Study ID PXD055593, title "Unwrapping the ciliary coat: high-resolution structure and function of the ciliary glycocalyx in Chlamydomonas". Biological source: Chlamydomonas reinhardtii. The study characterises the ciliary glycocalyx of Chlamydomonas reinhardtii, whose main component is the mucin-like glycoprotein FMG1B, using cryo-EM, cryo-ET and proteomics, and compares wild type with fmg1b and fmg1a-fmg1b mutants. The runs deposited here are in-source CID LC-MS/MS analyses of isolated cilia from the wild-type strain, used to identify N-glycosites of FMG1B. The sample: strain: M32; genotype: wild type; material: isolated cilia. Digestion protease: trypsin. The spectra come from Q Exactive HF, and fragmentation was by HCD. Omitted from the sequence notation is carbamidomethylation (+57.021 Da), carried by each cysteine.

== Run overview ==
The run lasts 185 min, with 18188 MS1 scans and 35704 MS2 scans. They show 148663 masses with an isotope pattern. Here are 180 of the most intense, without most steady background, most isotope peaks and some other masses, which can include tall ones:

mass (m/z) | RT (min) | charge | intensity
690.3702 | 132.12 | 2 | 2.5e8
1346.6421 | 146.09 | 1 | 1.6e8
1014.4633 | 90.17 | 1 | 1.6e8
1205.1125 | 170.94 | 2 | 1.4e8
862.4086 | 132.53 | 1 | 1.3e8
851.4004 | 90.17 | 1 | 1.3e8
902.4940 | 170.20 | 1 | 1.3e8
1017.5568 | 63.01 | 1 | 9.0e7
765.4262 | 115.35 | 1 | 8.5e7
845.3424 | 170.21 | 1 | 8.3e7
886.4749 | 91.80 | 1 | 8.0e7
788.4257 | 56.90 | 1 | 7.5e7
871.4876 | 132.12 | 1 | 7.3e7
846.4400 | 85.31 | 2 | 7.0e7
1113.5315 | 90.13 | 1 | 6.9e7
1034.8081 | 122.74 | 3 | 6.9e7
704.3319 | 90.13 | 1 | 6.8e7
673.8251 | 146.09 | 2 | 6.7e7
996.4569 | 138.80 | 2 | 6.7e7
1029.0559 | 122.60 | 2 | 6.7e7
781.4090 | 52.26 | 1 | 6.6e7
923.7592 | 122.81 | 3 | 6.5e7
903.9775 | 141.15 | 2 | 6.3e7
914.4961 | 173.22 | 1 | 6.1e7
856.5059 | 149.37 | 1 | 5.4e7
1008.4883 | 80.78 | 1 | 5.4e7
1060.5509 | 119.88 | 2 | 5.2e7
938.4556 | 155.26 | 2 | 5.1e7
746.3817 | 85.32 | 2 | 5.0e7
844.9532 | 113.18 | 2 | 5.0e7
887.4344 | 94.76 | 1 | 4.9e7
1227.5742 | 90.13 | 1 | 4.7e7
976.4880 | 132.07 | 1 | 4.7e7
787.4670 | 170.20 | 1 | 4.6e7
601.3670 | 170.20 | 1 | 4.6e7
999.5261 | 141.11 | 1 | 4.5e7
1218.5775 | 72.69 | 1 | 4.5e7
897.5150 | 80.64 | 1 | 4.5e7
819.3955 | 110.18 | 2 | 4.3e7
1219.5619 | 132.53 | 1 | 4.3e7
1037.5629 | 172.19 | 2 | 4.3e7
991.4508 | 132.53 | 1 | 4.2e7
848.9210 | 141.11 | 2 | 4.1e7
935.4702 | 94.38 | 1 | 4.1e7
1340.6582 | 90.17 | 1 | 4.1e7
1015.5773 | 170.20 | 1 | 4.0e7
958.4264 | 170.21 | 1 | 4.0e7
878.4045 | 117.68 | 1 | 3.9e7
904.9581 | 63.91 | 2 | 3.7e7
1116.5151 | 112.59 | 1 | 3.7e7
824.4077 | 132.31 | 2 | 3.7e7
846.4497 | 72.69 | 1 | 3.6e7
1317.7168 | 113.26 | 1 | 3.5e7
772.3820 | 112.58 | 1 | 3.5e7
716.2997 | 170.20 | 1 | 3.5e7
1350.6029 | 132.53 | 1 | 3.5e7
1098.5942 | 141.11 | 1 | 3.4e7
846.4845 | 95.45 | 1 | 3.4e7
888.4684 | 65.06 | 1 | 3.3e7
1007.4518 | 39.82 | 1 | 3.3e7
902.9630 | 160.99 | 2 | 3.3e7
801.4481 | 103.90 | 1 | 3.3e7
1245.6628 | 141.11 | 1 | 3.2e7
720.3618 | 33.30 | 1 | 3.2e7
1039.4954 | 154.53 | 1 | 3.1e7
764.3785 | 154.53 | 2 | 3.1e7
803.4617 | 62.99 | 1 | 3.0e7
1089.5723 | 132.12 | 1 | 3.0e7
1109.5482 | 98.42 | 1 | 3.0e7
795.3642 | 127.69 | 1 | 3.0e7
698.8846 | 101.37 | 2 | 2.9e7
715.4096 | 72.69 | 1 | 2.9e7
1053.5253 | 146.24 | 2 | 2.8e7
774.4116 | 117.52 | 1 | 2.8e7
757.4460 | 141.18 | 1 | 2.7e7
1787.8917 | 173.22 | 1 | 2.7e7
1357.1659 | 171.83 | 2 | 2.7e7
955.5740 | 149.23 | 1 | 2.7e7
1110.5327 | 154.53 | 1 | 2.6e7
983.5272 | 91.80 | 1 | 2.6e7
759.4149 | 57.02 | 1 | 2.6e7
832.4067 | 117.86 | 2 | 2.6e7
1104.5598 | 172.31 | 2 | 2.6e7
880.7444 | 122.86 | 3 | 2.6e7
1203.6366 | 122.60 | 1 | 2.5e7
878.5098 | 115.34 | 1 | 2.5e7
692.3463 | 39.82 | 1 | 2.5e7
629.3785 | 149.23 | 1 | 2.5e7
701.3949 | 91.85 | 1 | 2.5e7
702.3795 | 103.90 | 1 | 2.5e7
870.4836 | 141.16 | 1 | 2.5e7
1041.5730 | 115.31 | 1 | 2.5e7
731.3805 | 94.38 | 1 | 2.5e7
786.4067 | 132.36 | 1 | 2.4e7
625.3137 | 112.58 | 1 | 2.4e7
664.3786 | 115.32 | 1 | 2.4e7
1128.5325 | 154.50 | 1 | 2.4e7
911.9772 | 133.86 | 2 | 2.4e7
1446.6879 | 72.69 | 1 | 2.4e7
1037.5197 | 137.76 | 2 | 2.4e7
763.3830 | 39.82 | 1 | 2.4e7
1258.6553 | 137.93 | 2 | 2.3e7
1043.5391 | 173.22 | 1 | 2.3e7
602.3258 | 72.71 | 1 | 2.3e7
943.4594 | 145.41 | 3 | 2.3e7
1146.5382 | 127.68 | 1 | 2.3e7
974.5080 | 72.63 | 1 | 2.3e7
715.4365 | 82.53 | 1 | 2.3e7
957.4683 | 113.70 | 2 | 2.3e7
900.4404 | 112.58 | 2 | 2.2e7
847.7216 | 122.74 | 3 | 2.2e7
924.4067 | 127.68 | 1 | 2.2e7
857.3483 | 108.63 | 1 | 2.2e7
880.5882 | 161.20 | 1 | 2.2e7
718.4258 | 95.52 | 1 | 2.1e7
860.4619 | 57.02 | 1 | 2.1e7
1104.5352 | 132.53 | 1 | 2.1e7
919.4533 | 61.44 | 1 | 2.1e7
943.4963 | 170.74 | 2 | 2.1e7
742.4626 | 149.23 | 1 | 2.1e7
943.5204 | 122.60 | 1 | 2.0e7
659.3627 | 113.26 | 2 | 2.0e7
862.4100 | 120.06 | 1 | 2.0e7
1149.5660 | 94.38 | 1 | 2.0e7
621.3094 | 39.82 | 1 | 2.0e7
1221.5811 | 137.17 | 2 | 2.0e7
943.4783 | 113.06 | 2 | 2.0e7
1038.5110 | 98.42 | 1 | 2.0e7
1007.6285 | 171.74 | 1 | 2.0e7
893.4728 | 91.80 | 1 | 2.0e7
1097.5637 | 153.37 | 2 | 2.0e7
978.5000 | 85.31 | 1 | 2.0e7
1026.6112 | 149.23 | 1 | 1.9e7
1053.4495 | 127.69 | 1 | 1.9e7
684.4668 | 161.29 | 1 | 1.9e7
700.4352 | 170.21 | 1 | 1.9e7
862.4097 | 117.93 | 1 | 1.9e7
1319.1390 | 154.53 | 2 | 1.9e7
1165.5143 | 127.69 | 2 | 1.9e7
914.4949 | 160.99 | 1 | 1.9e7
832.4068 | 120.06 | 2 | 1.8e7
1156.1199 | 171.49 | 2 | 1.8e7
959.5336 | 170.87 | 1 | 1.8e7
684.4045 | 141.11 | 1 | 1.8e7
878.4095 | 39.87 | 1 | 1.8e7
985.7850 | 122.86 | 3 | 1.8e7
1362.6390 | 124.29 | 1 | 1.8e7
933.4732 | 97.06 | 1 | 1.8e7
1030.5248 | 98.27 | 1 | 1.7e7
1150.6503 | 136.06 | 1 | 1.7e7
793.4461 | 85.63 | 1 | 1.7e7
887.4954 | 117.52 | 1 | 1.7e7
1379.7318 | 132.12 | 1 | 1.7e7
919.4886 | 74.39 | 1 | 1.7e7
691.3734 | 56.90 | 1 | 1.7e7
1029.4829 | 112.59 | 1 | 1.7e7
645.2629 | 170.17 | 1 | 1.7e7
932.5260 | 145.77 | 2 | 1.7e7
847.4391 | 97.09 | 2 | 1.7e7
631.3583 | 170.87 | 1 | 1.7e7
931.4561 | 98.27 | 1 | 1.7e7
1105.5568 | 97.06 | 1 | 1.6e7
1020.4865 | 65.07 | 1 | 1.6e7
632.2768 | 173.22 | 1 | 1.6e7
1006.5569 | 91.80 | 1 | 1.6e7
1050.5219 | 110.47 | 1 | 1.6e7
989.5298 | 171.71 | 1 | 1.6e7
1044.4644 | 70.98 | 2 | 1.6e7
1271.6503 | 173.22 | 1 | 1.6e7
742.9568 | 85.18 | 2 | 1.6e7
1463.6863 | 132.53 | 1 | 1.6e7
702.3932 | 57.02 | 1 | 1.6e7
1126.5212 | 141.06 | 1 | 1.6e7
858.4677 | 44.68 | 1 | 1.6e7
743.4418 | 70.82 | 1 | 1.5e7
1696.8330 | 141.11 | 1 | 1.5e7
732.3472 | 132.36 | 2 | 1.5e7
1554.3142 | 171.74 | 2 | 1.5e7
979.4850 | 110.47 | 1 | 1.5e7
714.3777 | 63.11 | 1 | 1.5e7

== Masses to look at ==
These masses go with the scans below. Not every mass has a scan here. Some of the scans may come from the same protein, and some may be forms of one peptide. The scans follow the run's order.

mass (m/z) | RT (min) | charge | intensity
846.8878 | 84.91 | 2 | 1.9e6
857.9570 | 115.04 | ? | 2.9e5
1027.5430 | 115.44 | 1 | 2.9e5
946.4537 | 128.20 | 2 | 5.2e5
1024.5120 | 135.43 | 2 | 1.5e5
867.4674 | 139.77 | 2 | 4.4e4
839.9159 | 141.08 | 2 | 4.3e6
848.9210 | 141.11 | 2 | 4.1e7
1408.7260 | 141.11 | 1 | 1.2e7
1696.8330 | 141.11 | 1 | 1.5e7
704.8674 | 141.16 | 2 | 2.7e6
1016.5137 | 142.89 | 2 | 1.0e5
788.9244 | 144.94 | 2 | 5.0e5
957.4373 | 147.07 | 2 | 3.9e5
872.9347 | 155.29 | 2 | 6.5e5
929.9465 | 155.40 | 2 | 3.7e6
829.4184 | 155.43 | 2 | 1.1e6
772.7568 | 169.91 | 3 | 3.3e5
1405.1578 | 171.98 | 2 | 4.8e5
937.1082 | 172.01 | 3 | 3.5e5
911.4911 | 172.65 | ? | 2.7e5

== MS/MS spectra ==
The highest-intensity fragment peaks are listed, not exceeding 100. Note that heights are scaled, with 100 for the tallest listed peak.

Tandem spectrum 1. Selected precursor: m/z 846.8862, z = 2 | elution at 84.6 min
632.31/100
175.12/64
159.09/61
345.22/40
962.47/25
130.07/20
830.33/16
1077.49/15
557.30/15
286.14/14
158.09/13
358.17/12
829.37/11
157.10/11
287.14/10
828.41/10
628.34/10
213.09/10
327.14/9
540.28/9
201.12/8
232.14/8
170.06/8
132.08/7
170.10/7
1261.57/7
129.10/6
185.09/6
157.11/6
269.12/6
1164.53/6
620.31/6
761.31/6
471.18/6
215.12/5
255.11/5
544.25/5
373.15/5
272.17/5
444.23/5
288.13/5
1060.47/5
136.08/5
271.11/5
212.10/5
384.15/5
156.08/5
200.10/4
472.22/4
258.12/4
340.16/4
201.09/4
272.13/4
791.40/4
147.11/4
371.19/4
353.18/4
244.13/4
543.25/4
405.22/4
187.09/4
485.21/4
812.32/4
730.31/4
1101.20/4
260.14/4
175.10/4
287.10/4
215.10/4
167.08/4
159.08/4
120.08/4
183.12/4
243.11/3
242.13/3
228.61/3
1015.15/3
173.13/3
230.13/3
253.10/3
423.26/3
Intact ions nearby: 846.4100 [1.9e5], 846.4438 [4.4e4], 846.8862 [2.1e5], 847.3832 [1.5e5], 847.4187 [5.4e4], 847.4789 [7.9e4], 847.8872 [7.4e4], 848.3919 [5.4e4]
Labelled peaks: y1 175.12; y2 232.14; y3 345.22; y5 557.30; y6 628.34; y7 791.40; y9 962.47; y10 1077.49; y11 1164.53; y12 1261.57; b2 288.13; y1-H2O 157.11; y1-NH3 158.09; y2-NH3 215.12; y5-NH3 540.28; y8-H2O++ 444.23; y10-NH3 1060.47; b3-H2O 327.14; a2 260.14; internal-SP-CO 157.10; internal-TG 159.08; internal-SP-H2O 167.08; internal-SP 185.09; internal-PD 213.09; internal-DLG 286.14; immonium Y 136.08; immonium W 159.09
Top candidate: WTGSPSN[Deamidated]GNYAPDLGR (confident)
Protein: Uncharacterized protein (CHLRE_02g077850v5, A0A2K3E0A7)

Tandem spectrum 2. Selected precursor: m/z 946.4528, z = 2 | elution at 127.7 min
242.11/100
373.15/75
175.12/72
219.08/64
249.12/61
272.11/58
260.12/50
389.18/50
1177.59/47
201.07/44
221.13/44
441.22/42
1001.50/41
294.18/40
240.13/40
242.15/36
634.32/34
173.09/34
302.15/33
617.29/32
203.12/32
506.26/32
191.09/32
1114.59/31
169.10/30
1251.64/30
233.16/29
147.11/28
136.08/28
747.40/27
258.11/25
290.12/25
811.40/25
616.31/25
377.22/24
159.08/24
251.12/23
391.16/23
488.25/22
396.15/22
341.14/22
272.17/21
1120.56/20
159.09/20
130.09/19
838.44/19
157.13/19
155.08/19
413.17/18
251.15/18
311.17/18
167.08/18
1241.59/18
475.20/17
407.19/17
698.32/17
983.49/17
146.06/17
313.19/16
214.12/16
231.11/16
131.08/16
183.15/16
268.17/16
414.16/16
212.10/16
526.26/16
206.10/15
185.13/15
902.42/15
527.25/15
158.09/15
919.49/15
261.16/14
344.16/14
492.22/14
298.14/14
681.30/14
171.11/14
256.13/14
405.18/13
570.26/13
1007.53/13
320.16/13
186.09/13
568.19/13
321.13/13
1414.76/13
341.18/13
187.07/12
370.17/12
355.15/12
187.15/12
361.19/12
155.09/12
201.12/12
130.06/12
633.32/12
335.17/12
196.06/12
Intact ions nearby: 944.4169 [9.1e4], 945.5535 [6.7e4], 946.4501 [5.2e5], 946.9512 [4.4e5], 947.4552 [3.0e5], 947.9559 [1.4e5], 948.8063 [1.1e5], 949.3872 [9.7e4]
Labelled peaks: y1 147.11; y2 294.18; y3 441.22; y4 570.26; y5 698.32; y6 811.40; y8 983.49; y11 1241.59; b2 219.08; b3 290.12; b4 391.16; y1-NH3 130.09; y3-CH4SO 377.22; y4-CH4SO 506.26; y5-CH4SO 634.32; y5-NH3 681.30; y6-CH4SO 747.40; y8-CH4SO 919.49; y9-NH3++ 527.25; y10-CH4SO 1120.56; y11-CH4SO 1177.59; b2-H2O 201.07; b3-H2O 272.11; b4-H2O 373.15; a2 191.09; internal-SAT-H2O 242.11; internal-SAT 260.12; internal-ATF-H2O 302.15; internal-AIQ 313.19; internal-ATF 320.16
Top candidate: MSATFIGNSTAIQEM[Oxidation]FK (confident)
Protein: Tubulin beta-1/beta-2 chain (TUBB1, P04690)

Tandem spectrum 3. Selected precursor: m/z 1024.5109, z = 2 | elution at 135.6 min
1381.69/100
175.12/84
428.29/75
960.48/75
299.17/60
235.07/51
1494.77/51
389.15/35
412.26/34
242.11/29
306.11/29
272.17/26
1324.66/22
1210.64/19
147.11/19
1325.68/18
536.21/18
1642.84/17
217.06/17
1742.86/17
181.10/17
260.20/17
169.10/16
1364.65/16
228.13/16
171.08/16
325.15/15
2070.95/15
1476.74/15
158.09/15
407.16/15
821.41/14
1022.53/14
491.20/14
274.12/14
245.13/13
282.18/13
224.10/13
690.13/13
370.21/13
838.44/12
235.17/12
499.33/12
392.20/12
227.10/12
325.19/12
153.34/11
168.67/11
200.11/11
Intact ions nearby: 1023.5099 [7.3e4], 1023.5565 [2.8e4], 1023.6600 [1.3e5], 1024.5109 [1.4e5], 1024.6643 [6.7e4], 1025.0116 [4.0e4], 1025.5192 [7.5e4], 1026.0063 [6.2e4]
Labelled peaks: y1 175.12; y8 1022.53; y10 1210.64; y11 1324.66; y12 1381.69; y13 1494.77; y15 1742.86; b2 235.07; b3 306.11; b4 407.16; y1-NH3 158.09; y6-NH3 821.41; y12-NH3 1364.65; y13-H2O 1476.74; b2-CH4SO 171.08; b2-H2O 217.06; b3-CH4SO 242.11; b4-H2O 389.15; b5-H2O 536.21
Top candidate: M[Oxidation]SATFIGNSTAIQEMFKR (confident)
Protein: Tubulin beta-1/beta-2 chain (TUBB1, P04690)

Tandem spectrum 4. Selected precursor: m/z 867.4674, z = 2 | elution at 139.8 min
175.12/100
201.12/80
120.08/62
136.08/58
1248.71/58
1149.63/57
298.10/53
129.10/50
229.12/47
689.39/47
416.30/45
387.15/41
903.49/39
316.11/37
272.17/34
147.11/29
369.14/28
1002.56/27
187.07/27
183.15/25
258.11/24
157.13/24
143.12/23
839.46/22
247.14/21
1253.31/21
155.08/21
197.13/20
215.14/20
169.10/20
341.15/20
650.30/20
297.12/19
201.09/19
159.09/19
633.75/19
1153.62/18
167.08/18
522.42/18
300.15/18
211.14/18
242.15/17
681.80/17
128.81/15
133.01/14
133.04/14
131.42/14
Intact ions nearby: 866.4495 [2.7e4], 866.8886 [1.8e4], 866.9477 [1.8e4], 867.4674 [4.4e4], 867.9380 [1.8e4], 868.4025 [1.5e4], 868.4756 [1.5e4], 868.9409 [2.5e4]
Labelled peaks: y1 175.12; y3 416.30; y6 689.39; y8 903.49; y9 1002.56; y10 1149.63; y11 1248.71; b2 201.09; b3 316.11; b4 387.15; b3-H2O 298.10; b4-H2O 369.14; internal-AD 187.07; internal-VF 247.14; internal-ADA 258.11; immonium F 120.08
Top candidate: EADAVVFVVDSADKLR (fairly confident)
Protein: ADP-ribosylation factor-like protein 6 (CHLRE_16g664500v5, A8JF99)

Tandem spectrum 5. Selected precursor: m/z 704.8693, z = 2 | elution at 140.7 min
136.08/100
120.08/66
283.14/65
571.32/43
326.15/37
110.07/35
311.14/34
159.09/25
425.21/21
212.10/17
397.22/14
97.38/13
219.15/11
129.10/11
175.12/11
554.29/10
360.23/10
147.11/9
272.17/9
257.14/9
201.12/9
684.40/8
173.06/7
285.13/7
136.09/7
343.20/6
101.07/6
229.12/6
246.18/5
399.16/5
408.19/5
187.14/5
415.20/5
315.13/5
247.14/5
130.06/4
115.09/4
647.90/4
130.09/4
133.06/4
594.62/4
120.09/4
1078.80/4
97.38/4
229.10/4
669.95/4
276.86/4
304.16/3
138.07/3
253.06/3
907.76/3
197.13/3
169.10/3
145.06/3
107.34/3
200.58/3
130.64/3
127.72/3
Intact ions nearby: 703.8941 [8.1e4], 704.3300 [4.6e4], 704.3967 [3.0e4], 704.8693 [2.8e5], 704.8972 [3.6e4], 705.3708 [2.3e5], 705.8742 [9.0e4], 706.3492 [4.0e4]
Labelled peaks: y1 147.11; y2 246.18; y3 360.23; y5 571.32; y6 684.40; b2 311.14; y1-H2O 129.10; y1-NH3 130.09; y3-NH3 343.20; y5-NH3 554.29; a2 283.14; internal-VE-CO 201.12; internal-PN 212.10; internal-FV-CO 219.15; internal-NN 229.10; internal-VE 229.12; internal-FV 247.14; internal-PNN 326.15; internal-VEW 415.20; internal-PNNV 425.21; immonium F 120.08; immonium Y 136.08; immonium W 159.09
Top candidate: YFVEWIPNNVK (confident)
Protein: Tubulin beta-1/beta-2 chain (TUBB1, P04690)

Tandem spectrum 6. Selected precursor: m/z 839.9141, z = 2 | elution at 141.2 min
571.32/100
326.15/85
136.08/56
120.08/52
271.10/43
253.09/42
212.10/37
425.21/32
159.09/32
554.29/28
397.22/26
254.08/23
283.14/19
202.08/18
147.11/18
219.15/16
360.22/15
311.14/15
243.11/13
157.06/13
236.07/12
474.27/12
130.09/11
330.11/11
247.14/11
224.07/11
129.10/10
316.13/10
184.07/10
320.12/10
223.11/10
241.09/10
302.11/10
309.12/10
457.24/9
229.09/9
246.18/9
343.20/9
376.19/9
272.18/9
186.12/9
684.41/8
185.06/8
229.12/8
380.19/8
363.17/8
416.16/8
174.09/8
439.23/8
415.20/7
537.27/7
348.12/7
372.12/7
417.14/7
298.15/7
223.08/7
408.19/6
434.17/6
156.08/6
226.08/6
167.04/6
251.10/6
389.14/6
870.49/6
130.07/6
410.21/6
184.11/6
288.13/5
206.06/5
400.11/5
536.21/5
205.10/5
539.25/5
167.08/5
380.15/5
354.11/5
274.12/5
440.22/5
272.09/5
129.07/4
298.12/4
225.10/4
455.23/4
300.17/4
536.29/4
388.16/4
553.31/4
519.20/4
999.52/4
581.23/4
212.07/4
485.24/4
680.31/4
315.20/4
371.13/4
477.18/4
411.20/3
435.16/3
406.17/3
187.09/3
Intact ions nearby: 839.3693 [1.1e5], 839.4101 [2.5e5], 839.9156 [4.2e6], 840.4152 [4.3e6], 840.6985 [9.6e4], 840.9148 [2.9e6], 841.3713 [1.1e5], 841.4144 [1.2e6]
Compared with scan 5, this peptide measures about 270.09 Da heavier. Shared peaks include that scan's y1, y2, y3, y5 and y6. Moved by the same mass: that scan's b2 to 581.23 (b5 here).
Labelled peaks: y1 147.11; y2 246.18; y3 360.22; y4 474.27; y5 571.32; y6 684.41; y7 870.49; y8 999.52; b2 202.08; b3 271.10; b4 434.17; b5 581.23; b6 680.31; y1-H2O 129.10; y1-NH3 130.09; y3-NH3 343.20; y4-NH3 457.24; y5-NH3 554.29; b2-H2O 184.07; b2-NH3 185.06; b3-H2O 253.09; b3-NH3 254.08; b4-H2O 416.16; b4-NH3 417.14; a2 174.09; a3 243.11; a4 406.17; internal-SS[Dehydrated]-CO 129.07; internal-SS[Dehydrated] 157.06; internal-PN-CO 184.11; internal-PN 212.10; internal-FV-CO 219.15; internal-NN 229.09; internal-VE 229.12; internal-FV 247.14; internal-WI-CO 272.18; internal-YF-CO 283.14; internal-EW-CO 288.13; internal-EW-H2O 298.12; internal-WI 300.17; internal-SS[Dehydrated]Y-H2O 302.11; internal-YF 311.14; internal-EW 316.13; internal-SS[Dehydrated]Y 320.12; internal-PNN 326.15; internal-FVE 376.19; internal-YFV 410.21; internal-VEW 415.20; internal-PNNV 425.21; internal-IPNN 439.23; internal-YFVE 539.25; immonium F 120.08; immonium Y 136.08; immonium W 159.09
Top candidate: NSS[Dehydrated]YFVEWIPNNVK (fairly confident)
Protein: Tubulin beta-1/beta-2 chain (TUBB1, P04690)

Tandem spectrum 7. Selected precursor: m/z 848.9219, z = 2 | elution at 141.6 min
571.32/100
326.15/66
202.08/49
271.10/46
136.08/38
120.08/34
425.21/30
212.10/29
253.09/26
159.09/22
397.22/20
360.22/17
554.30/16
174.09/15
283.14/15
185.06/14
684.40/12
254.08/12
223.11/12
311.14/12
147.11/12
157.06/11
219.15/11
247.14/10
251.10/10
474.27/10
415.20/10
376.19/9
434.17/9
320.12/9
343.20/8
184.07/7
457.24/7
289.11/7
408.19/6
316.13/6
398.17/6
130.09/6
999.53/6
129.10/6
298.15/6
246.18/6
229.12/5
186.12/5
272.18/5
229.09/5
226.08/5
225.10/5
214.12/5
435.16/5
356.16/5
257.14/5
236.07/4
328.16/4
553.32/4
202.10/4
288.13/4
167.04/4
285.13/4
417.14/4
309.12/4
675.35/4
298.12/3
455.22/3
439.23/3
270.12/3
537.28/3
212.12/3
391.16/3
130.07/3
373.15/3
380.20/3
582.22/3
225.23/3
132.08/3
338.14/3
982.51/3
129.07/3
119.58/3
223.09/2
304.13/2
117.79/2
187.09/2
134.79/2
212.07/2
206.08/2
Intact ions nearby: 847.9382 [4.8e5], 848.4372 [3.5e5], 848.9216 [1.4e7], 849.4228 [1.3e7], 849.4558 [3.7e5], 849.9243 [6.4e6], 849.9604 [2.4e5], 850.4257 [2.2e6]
Compared with scan 6, the neutral mass is about 18.02 Da heavier. Recurring here: that scan's b2, y1, y2, y3, y4, y5, y6 and y8. Moved by the same mass: that scan's b3 to 289.11.
Labelled peaks: y1 147.11; y2 246.18; y3 360.22; y4 474.27; y5 571.32; y6 684.40; y8 999.53; b2 202.08; b3 289.11; y1-H2O 129.10; y1-NH3 130.09; y3-NH3 343.20; y4-NH3 457.24; y5-NH3 554.30; y8-NH3 982.51; b2-H2O 184.07; b2-NH3 185.06; b3-H2O 271.10; b4-H2O 434.17; b5-NH3 582.22; a2 174.09; internal-NV-CO 186.12; internal-PN 212.10; internal-NV 214.12; internal-FV-CO 219.15; internal-SY-CO 223.11; internal-NN 229.09; internal-VE 229.12; internal-FV 247.14; internal-SY 251.10; internal-YF-CO 283.14; internal-EW-CO 288.13; internal-EW-H2O 298.12; internal-YF 311.14; internal-EW 316.13; internal-SSY-H2O 320.12; internal-PNN 326.15; internal-NNV 328.16; internal-SSY 338.14; internal-FVE 376.19; internal-SYF 398.17; internal-VEW 415.20; internal-PNNV 425.21; internal-IPNN 439.23; immonium F 120.08; immonium Y 136.08; immonium W 159.09
Top candidate: NSSYFVEWIPNNVK (confident)
Protein: Tubulin beta-1/beta-2 chain (TUBB1, P04690)

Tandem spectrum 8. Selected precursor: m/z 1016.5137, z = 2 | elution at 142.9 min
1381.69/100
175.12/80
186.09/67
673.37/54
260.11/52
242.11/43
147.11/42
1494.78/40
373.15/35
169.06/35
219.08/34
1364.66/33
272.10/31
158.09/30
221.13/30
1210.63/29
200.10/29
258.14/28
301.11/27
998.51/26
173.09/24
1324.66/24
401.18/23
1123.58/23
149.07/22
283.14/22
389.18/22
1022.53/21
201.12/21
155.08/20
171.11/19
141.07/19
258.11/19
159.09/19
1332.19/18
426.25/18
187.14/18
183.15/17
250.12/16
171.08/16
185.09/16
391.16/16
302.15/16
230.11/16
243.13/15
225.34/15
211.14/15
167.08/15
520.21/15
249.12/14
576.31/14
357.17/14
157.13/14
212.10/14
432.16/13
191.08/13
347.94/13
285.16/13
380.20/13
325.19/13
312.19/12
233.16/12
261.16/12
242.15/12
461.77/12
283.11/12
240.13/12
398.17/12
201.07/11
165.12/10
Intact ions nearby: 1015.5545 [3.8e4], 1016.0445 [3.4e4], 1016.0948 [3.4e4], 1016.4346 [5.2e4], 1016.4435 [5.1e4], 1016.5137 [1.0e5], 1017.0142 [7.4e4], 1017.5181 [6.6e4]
Compared with scan 3, this peptide measures about 15.99 Da lighter. Shared peaks include that scan's y1, y8, y10, y11, y12 and y13. Moved by the same mass: scan 3's b2 to 219.08, b4 to 391.16.
Labelled peaks: y1 175.12; y8 1022.53; y9 1123.58; y10 1210.63; y11 1324.66; y12 1381.69; y13 1494.78; b2 219.08; b4 391.16; y1-NH3 158.09; y12-NH3 1364.66; b2-H2O 201.07; b3-H2O 272.10; b4-H2O 373.15; b5-H2O 520.21; a2 191.08; internal-IGN 285.16
Top candidate: MSATFIGNSTAIQEMFKR (confident)
Protein: Tubulin beta-1/beta-2 chain (TUBB1, P04690)

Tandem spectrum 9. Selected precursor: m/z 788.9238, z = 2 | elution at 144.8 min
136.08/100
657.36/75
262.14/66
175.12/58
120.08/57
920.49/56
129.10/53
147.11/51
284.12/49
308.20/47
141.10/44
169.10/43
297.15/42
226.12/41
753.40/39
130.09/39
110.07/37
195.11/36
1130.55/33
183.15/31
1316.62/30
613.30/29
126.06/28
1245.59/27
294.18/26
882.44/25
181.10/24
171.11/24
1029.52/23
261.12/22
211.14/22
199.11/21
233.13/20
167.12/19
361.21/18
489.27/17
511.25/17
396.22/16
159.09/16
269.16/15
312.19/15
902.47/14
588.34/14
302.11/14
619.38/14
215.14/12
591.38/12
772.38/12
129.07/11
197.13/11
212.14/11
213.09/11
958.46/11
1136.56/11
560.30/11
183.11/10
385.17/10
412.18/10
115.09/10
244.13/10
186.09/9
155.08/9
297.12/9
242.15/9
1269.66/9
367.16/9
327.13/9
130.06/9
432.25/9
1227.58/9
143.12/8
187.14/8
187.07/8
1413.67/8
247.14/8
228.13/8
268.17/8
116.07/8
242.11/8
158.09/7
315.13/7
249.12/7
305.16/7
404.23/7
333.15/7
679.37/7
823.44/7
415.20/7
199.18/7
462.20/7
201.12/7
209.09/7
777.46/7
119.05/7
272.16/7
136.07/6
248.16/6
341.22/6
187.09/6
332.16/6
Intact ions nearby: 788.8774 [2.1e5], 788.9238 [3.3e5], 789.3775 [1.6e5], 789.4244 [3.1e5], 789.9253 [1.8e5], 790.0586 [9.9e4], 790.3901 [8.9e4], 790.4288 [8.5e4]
Labelled peaks: y1 147.11; y2 262.14; y3 361.21; y4 432.25; y5 489.27; y6 560.30; y7 657.36; y8 772.38; y9 958.46; b2 195.11; b3 308.20; b6 619.38; b8 920.49; y1-H2O 129.10; y1-NH3 130.09; y2-H2O 244.13; b8-H2O 902.47; a2 167.12; a6 591.38; internal-PAG 226.12; internal-GAV 228.13; internal-DPA 284.12; internal-LPT-H2O 294.18; internal-PAGA 297.15; internal-LPT 312.19; internal-PAGAV 396.22; internal-LWD 415.20; internal-PAGAVD 511.25; internal-PTLWD 613.30; immonium W 159.09
Top candidate: PPLPTLWDPAGAVDK (confident)
Protein: Uncharacterized protein (CHLRE_01g029350v5, A0A2K3E6N2)

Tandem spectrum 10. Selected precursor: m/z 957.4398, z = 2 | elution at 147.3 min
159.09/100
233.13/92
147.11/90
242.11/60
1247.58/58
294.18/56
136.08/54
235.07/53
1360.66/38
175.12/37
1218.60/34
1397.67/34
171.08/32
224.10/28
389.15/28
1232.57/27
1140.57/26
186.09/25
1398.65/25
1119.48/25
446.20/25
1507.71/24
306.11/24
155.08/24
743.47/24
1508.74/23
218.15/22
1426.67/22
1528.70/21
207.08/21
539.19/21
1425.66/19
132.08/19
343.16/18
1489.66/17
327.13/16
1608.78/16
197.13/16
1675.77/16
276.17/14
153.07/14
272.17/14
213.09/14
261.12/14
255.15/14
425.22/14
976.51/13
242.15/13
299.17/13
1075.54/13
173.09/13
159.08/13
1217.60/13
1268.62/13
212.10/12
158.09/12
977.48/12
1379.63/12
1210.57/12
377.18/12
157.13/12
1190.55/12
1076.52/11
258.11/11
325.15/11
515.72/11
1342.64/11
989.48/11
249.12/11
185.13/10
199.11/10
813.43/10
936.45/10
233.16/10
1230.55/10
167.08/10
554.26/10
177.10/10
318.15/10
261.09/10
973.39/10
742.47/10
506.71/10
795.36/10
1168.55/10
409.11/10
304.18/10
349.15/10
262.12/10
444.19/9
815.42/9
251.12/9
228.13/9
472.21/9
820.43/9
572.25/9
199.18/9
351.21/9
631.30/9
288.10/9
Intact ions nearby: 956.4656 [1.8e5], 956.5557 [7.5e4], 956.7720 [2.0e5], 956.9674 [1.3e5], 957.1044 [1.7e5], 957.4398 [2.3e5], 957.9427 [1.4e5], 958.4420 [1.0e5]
Labelled peaks: -
Top candidate: no reliable match

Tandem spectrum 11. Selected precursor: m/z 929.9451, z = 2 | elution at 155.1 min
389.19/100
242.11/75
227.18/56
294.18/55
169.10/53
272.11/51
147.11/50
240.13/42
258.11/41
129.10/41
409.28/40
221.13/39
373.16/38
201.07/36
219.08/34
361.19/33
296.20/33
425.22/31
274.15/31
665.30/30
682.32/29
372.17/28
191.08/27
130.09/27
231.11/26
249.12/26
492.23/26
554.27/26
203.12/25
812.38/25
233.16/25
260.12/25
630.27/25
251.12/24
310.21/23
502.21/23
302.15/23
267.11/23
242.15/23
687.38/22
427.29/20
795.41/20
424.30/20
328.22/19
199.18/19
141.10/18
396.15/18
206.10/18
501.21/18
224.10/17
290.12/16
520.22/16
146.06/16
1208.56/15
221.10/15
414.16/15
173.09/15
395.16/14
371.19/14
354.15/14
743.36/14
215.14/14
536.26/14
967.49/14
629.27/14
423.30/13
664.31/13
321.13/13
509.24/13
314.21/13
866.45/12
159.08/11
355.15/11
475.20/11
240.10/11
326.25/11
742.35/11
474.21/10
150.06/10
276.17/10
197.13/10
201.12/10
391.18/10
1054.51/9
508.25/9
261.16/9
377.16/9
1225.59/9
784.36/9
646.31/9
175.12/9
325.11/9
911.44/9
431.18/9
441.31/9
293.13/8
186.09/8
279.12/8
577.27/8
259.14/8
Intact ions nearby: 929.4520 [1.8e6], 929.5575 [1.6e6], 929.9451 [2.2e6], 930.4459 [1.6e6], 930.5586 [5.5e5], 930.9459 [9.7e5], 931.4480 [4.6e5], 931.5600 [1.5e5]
Relative to scan 2, the neutral mass is about 33.02 Da lighter. Recurring here: that scan's b2, b3, y1 and y2. Shifted by that mass: that scan's y11 to 1208.56.
Labelled peaks: y1 147.11; y2 294.18; y3 425.22; y4 554.27; y5 682.32; y6 795.41; y7 866.45; y8 967.49; y9 1054.51; y11 1208.56; b2 219.08; b3 290.12; y1-H2O 129.10; y1-NH3 130.09; y2-H2O 276.17; y4-H2O 536.26; y5-H2O 664.31; y5-NH3 665.30; b2-H2O 201.07; b3-H2O 272.11; b4-H2O 373.16; b5-H2O 520.22; a2 191.08; internal-SAT-H2O 242.11; internal-SAT 260.12
Top candidate: MSATFIGN[Ammonia-loss]STAIQEMFK (leaning)
Protein: Tubulin beta-1/beta-2 chain (TUBB1, P04690), if the peptide is right

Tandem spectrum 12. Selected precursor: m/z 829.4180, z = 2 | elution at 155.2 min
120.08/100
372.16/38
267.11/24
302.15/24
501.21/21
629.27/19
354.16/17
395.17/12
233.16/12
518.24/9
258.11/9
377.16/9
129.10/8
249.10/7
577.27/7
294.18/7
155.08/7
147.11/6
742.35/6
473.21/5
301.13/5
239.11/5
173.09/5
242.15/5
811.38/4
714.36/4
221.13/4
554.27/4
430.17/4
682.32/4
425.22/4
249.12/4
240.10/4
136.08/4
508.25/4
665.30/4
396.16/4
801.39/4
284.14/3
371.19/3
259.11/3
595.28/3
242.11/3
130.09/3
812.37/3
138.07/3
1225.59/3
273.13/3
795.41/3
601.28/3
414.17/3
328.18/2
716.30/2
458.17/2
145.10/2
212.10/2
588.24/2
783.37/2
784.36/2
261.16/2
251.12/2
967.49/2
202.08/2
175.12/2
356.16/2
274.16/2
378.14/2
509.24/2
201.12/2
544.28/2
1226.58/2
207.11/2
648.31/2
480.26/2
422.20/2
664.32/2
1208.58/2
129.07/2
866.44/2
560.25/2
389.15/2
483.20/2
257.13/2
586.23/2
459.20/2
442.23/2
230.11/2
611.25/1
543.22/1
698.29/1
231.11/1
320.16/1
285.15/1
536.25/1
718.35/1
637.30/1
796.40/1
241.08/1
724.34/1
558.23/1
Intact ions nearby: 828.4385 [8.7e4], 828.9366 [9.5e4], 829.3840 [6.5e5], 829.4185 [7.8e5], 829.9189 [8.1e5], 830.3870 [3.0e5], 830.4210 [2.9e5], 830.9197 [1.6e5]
Labelled peaks: y1 147.11; y2 294.18; y3 425.22; y4 554.27; y5 682.32; y6 795.41; y7 866.44; y8 967.49; y11 1225.59; b2 173.09; b3 320.16; y1-H2O 129.10; y1-NH3 130.09; y4-H2O 536.25; y5-H2O 664.32; y5-NH3 665.30; b2-H2O 155.08; b3-H2O 302.15; a2 145.10; internal-GNS 259.11; internal-IGN 285.15; internal-IQE 371.19; internal-QEM 389.15; internal-AIQE 442.23; immonium F 120.08
Top candidate: ATFIGNSTAIQEMFK (confident)
Protein: Tubulin beta-1/beta-2 chain (TUBB1, P04690)

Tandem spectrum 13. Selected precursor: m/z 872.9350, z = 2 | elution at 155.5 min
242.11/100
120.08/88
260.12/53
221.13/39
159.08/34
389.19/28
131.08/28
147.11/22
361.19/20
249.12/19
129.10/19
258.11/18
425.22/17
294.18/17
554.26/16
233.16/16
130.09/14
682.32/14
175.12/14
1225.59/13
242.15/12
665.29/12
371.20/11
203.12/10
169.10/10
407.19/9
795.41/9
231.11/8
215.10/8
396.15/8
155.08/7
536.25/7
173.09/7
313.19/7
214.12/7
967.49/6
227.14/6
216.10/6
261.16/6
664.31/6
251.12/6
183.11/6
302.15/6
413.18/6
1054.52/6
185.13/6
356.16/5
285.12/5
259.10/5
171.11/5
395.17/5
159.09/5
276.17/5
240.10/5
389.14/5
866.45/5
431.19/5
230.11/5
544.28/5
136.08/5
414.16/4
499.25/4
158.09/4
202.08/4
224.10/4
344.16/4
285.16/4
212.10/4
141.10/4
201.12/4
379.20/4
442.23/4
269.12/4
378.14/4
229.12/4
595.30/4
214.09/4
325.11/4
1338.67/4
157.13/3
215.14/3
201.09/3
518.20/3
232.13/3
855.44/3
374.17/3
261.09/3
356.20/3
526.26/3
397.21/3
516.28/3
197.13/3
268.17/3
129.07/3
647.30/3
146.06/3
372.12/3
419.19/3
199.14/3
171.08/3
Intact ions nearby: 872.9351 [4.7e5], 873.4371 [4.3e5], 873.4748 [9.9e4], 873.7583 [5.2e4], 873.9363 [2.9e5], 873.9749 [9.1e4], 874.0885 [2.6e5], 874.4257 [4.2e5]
Against scan 12, this peptide measures about 87.03 Da heavier. Shared peaks include scan 12's y2, y3, y4, y5, y6, y7, y8 and y11. Shifted by that mass: scan 12's b2 to 260.12 (b3 here), b3 to 407.19 (b4 here).
Labelled peaks: y1 147.11; y2 294.18; y3 425.22; y4 554.26; y5 682.32; y6 795.41; y7 866.45; y8 967.49; y9 1054.52; y11 1225.59; y12 1338.67; b2 159.08; b3 260.12; b4 407.19; y1-H2O 129.10; y1-NH3 130.09; y2-H2O 276.17; y4-H2O 536.25; y5-H2O 664.31; y5-NH3 665.29; b3-H2O 242.11; b4-H2O 389.19; a2 131.08; a3 232.13; a4 379.20; internal-AT-H2O 155.08; internal-AI-CO 157.13; internal-IG 171.11; internal-AT 173.09; internal-AI 185.13; internal-NS 202.08; internal-TF-CO 221.13; internal-QE-CO 230.11; internal-TF-H2O 231.11; internal-FI-CO 233.16; internal-QE-H2O 240.10; internal-IQ 242.15; internal-TF 249.12; internal-QE 258.11; internal-GNS 259.10; internal-EM 261.09; internal-FI 261.16; internal-IGN 285.16; internal-AIQ 313.19; internal-NSTA 374.17; internal-AIQE 442.23; immonium F 120.08
Top candidate: SATFIGNSTAIQEMFK (confident)
Protein: Tubulin beta-1/beta-2 chain (TUBB1, P04690)

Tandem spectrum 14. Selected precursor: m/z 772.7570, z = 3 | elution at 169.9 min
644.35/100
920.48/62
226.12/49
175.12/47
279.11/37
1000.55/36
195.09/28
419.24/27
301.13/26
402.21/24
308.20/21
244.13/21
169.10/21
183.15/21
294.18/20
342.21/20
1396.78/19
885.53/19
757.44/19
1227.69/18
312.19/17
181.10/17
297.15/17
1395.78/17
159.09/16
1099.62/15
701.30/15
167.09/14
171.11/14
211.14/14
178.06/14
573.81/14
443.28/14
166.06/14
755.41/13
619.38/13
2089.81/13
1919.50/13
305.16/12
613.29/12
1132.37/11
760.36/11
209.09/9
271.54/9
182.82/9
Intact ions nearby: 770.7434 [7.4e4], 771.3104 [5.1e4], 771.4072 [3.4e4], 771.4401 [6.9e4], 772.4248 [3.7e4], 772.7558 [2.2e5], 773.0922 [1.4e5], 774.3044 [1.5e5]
Labelled peaks: y1 175.12; y3 419.24; y5 644.35; y6 757.44; y7 885.53; y8 1000.55; y9 1099.62; y11 1227.69; y13 1395.78; b3 308.20; b6 619.38; b8 920.48; y2-NH3 305.16; y3-NH3 402.21; internal-PA 169.10; internal-AV 171.11; internal-PL-CO 183.15; internal-PL 211.14; internal-PQ 226.12; internal-DK 244.13; internal-LPT-H2O 294.18; internal-PAGA 297.15; internal-LPT 312.19; internal-PTLWD 613.29; immonium W 159.09; y13 isotope 1396.78
Top candidate: PPLPTLWDPAGAVDKLPQPFR selected as M+1 (confident)
Protein: Uncharacterized protein (CHLRE_01g029350v5, A0A2K3E6N2)

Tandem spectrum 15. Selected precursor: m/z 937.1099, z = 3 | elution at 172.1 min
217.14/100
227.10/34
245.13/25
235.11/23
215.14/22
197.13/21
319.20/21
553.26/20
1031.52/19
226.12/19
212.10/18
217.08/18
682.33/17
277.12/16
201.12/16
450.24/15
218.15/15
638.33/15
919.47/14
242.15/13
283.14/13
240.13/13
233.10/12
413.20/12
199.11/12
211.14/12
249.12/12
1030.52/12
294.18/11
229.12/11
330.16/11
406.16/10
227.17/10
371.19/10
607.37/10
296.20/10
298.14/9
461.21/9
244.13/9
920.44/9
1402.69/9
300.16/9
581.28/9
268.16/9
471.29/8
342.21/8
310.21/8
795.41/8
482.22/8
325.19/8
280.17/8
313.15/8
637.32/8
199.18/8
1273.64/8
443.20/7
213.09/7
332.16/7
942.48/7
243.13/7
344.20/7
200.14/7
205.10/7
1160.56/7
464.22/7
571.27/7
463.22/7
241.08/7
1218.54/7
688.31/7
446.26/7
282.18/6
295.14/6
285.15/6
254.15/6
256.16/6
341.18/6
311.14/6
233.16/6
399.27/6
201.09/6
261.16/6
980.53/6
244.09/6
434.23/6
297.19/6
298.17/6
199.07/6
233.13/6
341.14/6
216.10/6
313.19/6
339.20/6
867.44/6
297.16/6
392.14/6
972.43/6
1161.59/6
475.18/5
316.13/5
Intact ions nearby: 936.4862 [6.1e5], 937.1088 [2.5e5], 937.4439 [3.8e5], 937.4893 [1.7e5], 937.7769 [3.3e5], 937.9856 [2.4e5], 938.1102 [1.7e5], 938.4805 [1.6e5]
Labelled peaks: y2 218.15; y3 319.20; y4 450.24; y5 581.28; y6 682.33; y7 795.41; y8 942.48; b2 245.13; b3 332.16; b4 461.21; y2-H2O 200.14; y2-NH3 201.12; b4-H2O 443.20; b9-NH3 972.43; a2 217.14; internal-ISE 330.16; internal-DFE 392.14; internal-FEE 406.16
Top candidate: MISEIDKDGSGTIDFEEFLTMMTAK (fairly confident)
Protein: Caltractin (P05434)

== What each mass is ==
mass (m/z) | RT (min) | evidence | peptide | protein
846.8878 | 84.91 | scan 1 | WTGSPSN[Deamidated]GNYAPDLGR | Uncharacterized protein (A0A2K3E0A7)
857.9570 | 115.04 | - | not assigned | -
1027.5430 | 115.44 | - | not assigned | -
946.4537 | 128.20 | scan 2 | MSATFIGNSTAIQEM[Oxidation]FK | TUBB1
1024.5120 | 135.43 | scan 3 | M[Oxidation]SATFIGNSTAIQEMFKR | TUBB1
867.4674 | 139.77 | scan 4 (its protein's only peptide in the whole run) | EADAVVFVVDSADKLR | ADP-ribosylation factor-like protein 6 (A8JF99) (rests on one peptide)
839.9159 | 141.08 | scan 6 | NSS[Dehydrated]YFVEWIPNNVK | TUBB1
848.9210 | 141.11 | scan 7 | NSSYFVEWIPNNVK | TUBB1
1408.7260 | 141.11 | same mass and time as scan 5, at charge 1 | YFVEWIPNNVK | TUBB1
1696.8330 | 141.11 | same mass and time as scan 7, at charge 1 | NSSYFVEWIPNNVK | TUBB1
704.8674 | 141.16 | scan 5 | YFVEWIPNNVK | TUBB1
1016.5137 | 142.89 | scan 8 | MSATFIGNSTAIQEMFKR | TUBB1
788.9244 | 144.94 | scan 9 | PPLPTLWDPAGAVDK | Uncharacterized protein (A0A2K3E6N2)
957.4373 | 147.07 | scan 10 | not assigned | -
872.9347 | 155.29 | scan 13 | SATFIGNSTAIQEMFK | TUBB1
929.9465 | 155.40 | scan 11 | MSATFIGN[Ammonia-loss]STAIQEMFK (uncertain) | TUBB1, if the peptide is right
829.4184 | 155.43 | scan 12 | ATFIGNSTAIQEMFK | TUBB1
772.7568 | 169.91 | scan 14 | PPLPTLWDPAGAVDKLPQPFR selected as M+1 | Uncharacterized protein (A0A2K3E6N2)
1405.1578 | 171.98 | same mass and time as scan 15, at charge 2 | MISEIDKDGSGTIDFEEFLTMMTAK | Caltractin (P05434)
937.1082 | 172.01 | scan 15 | MISEIDKDGSGTIDFEEFLTMMTAK | Caltractin (P05434)
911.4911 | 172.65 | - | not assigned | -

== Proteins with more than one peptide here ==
- Scans 2, 3, 5, 6, 7, 8, 12 and 13: 6 peptides of Tubulin beta-1/beta-2 chain (TUBB1, P04690). These scans cover residues 337-350 and 363-380 of its 443 residues. Scan 11 may belong here too.
- Scans 9 and 14: 2 peptides of Uncharacterized protein (CHLRE_01g029350v5, A0A2K3E6N2). These scans cover residues 2-22 of its 945 residues.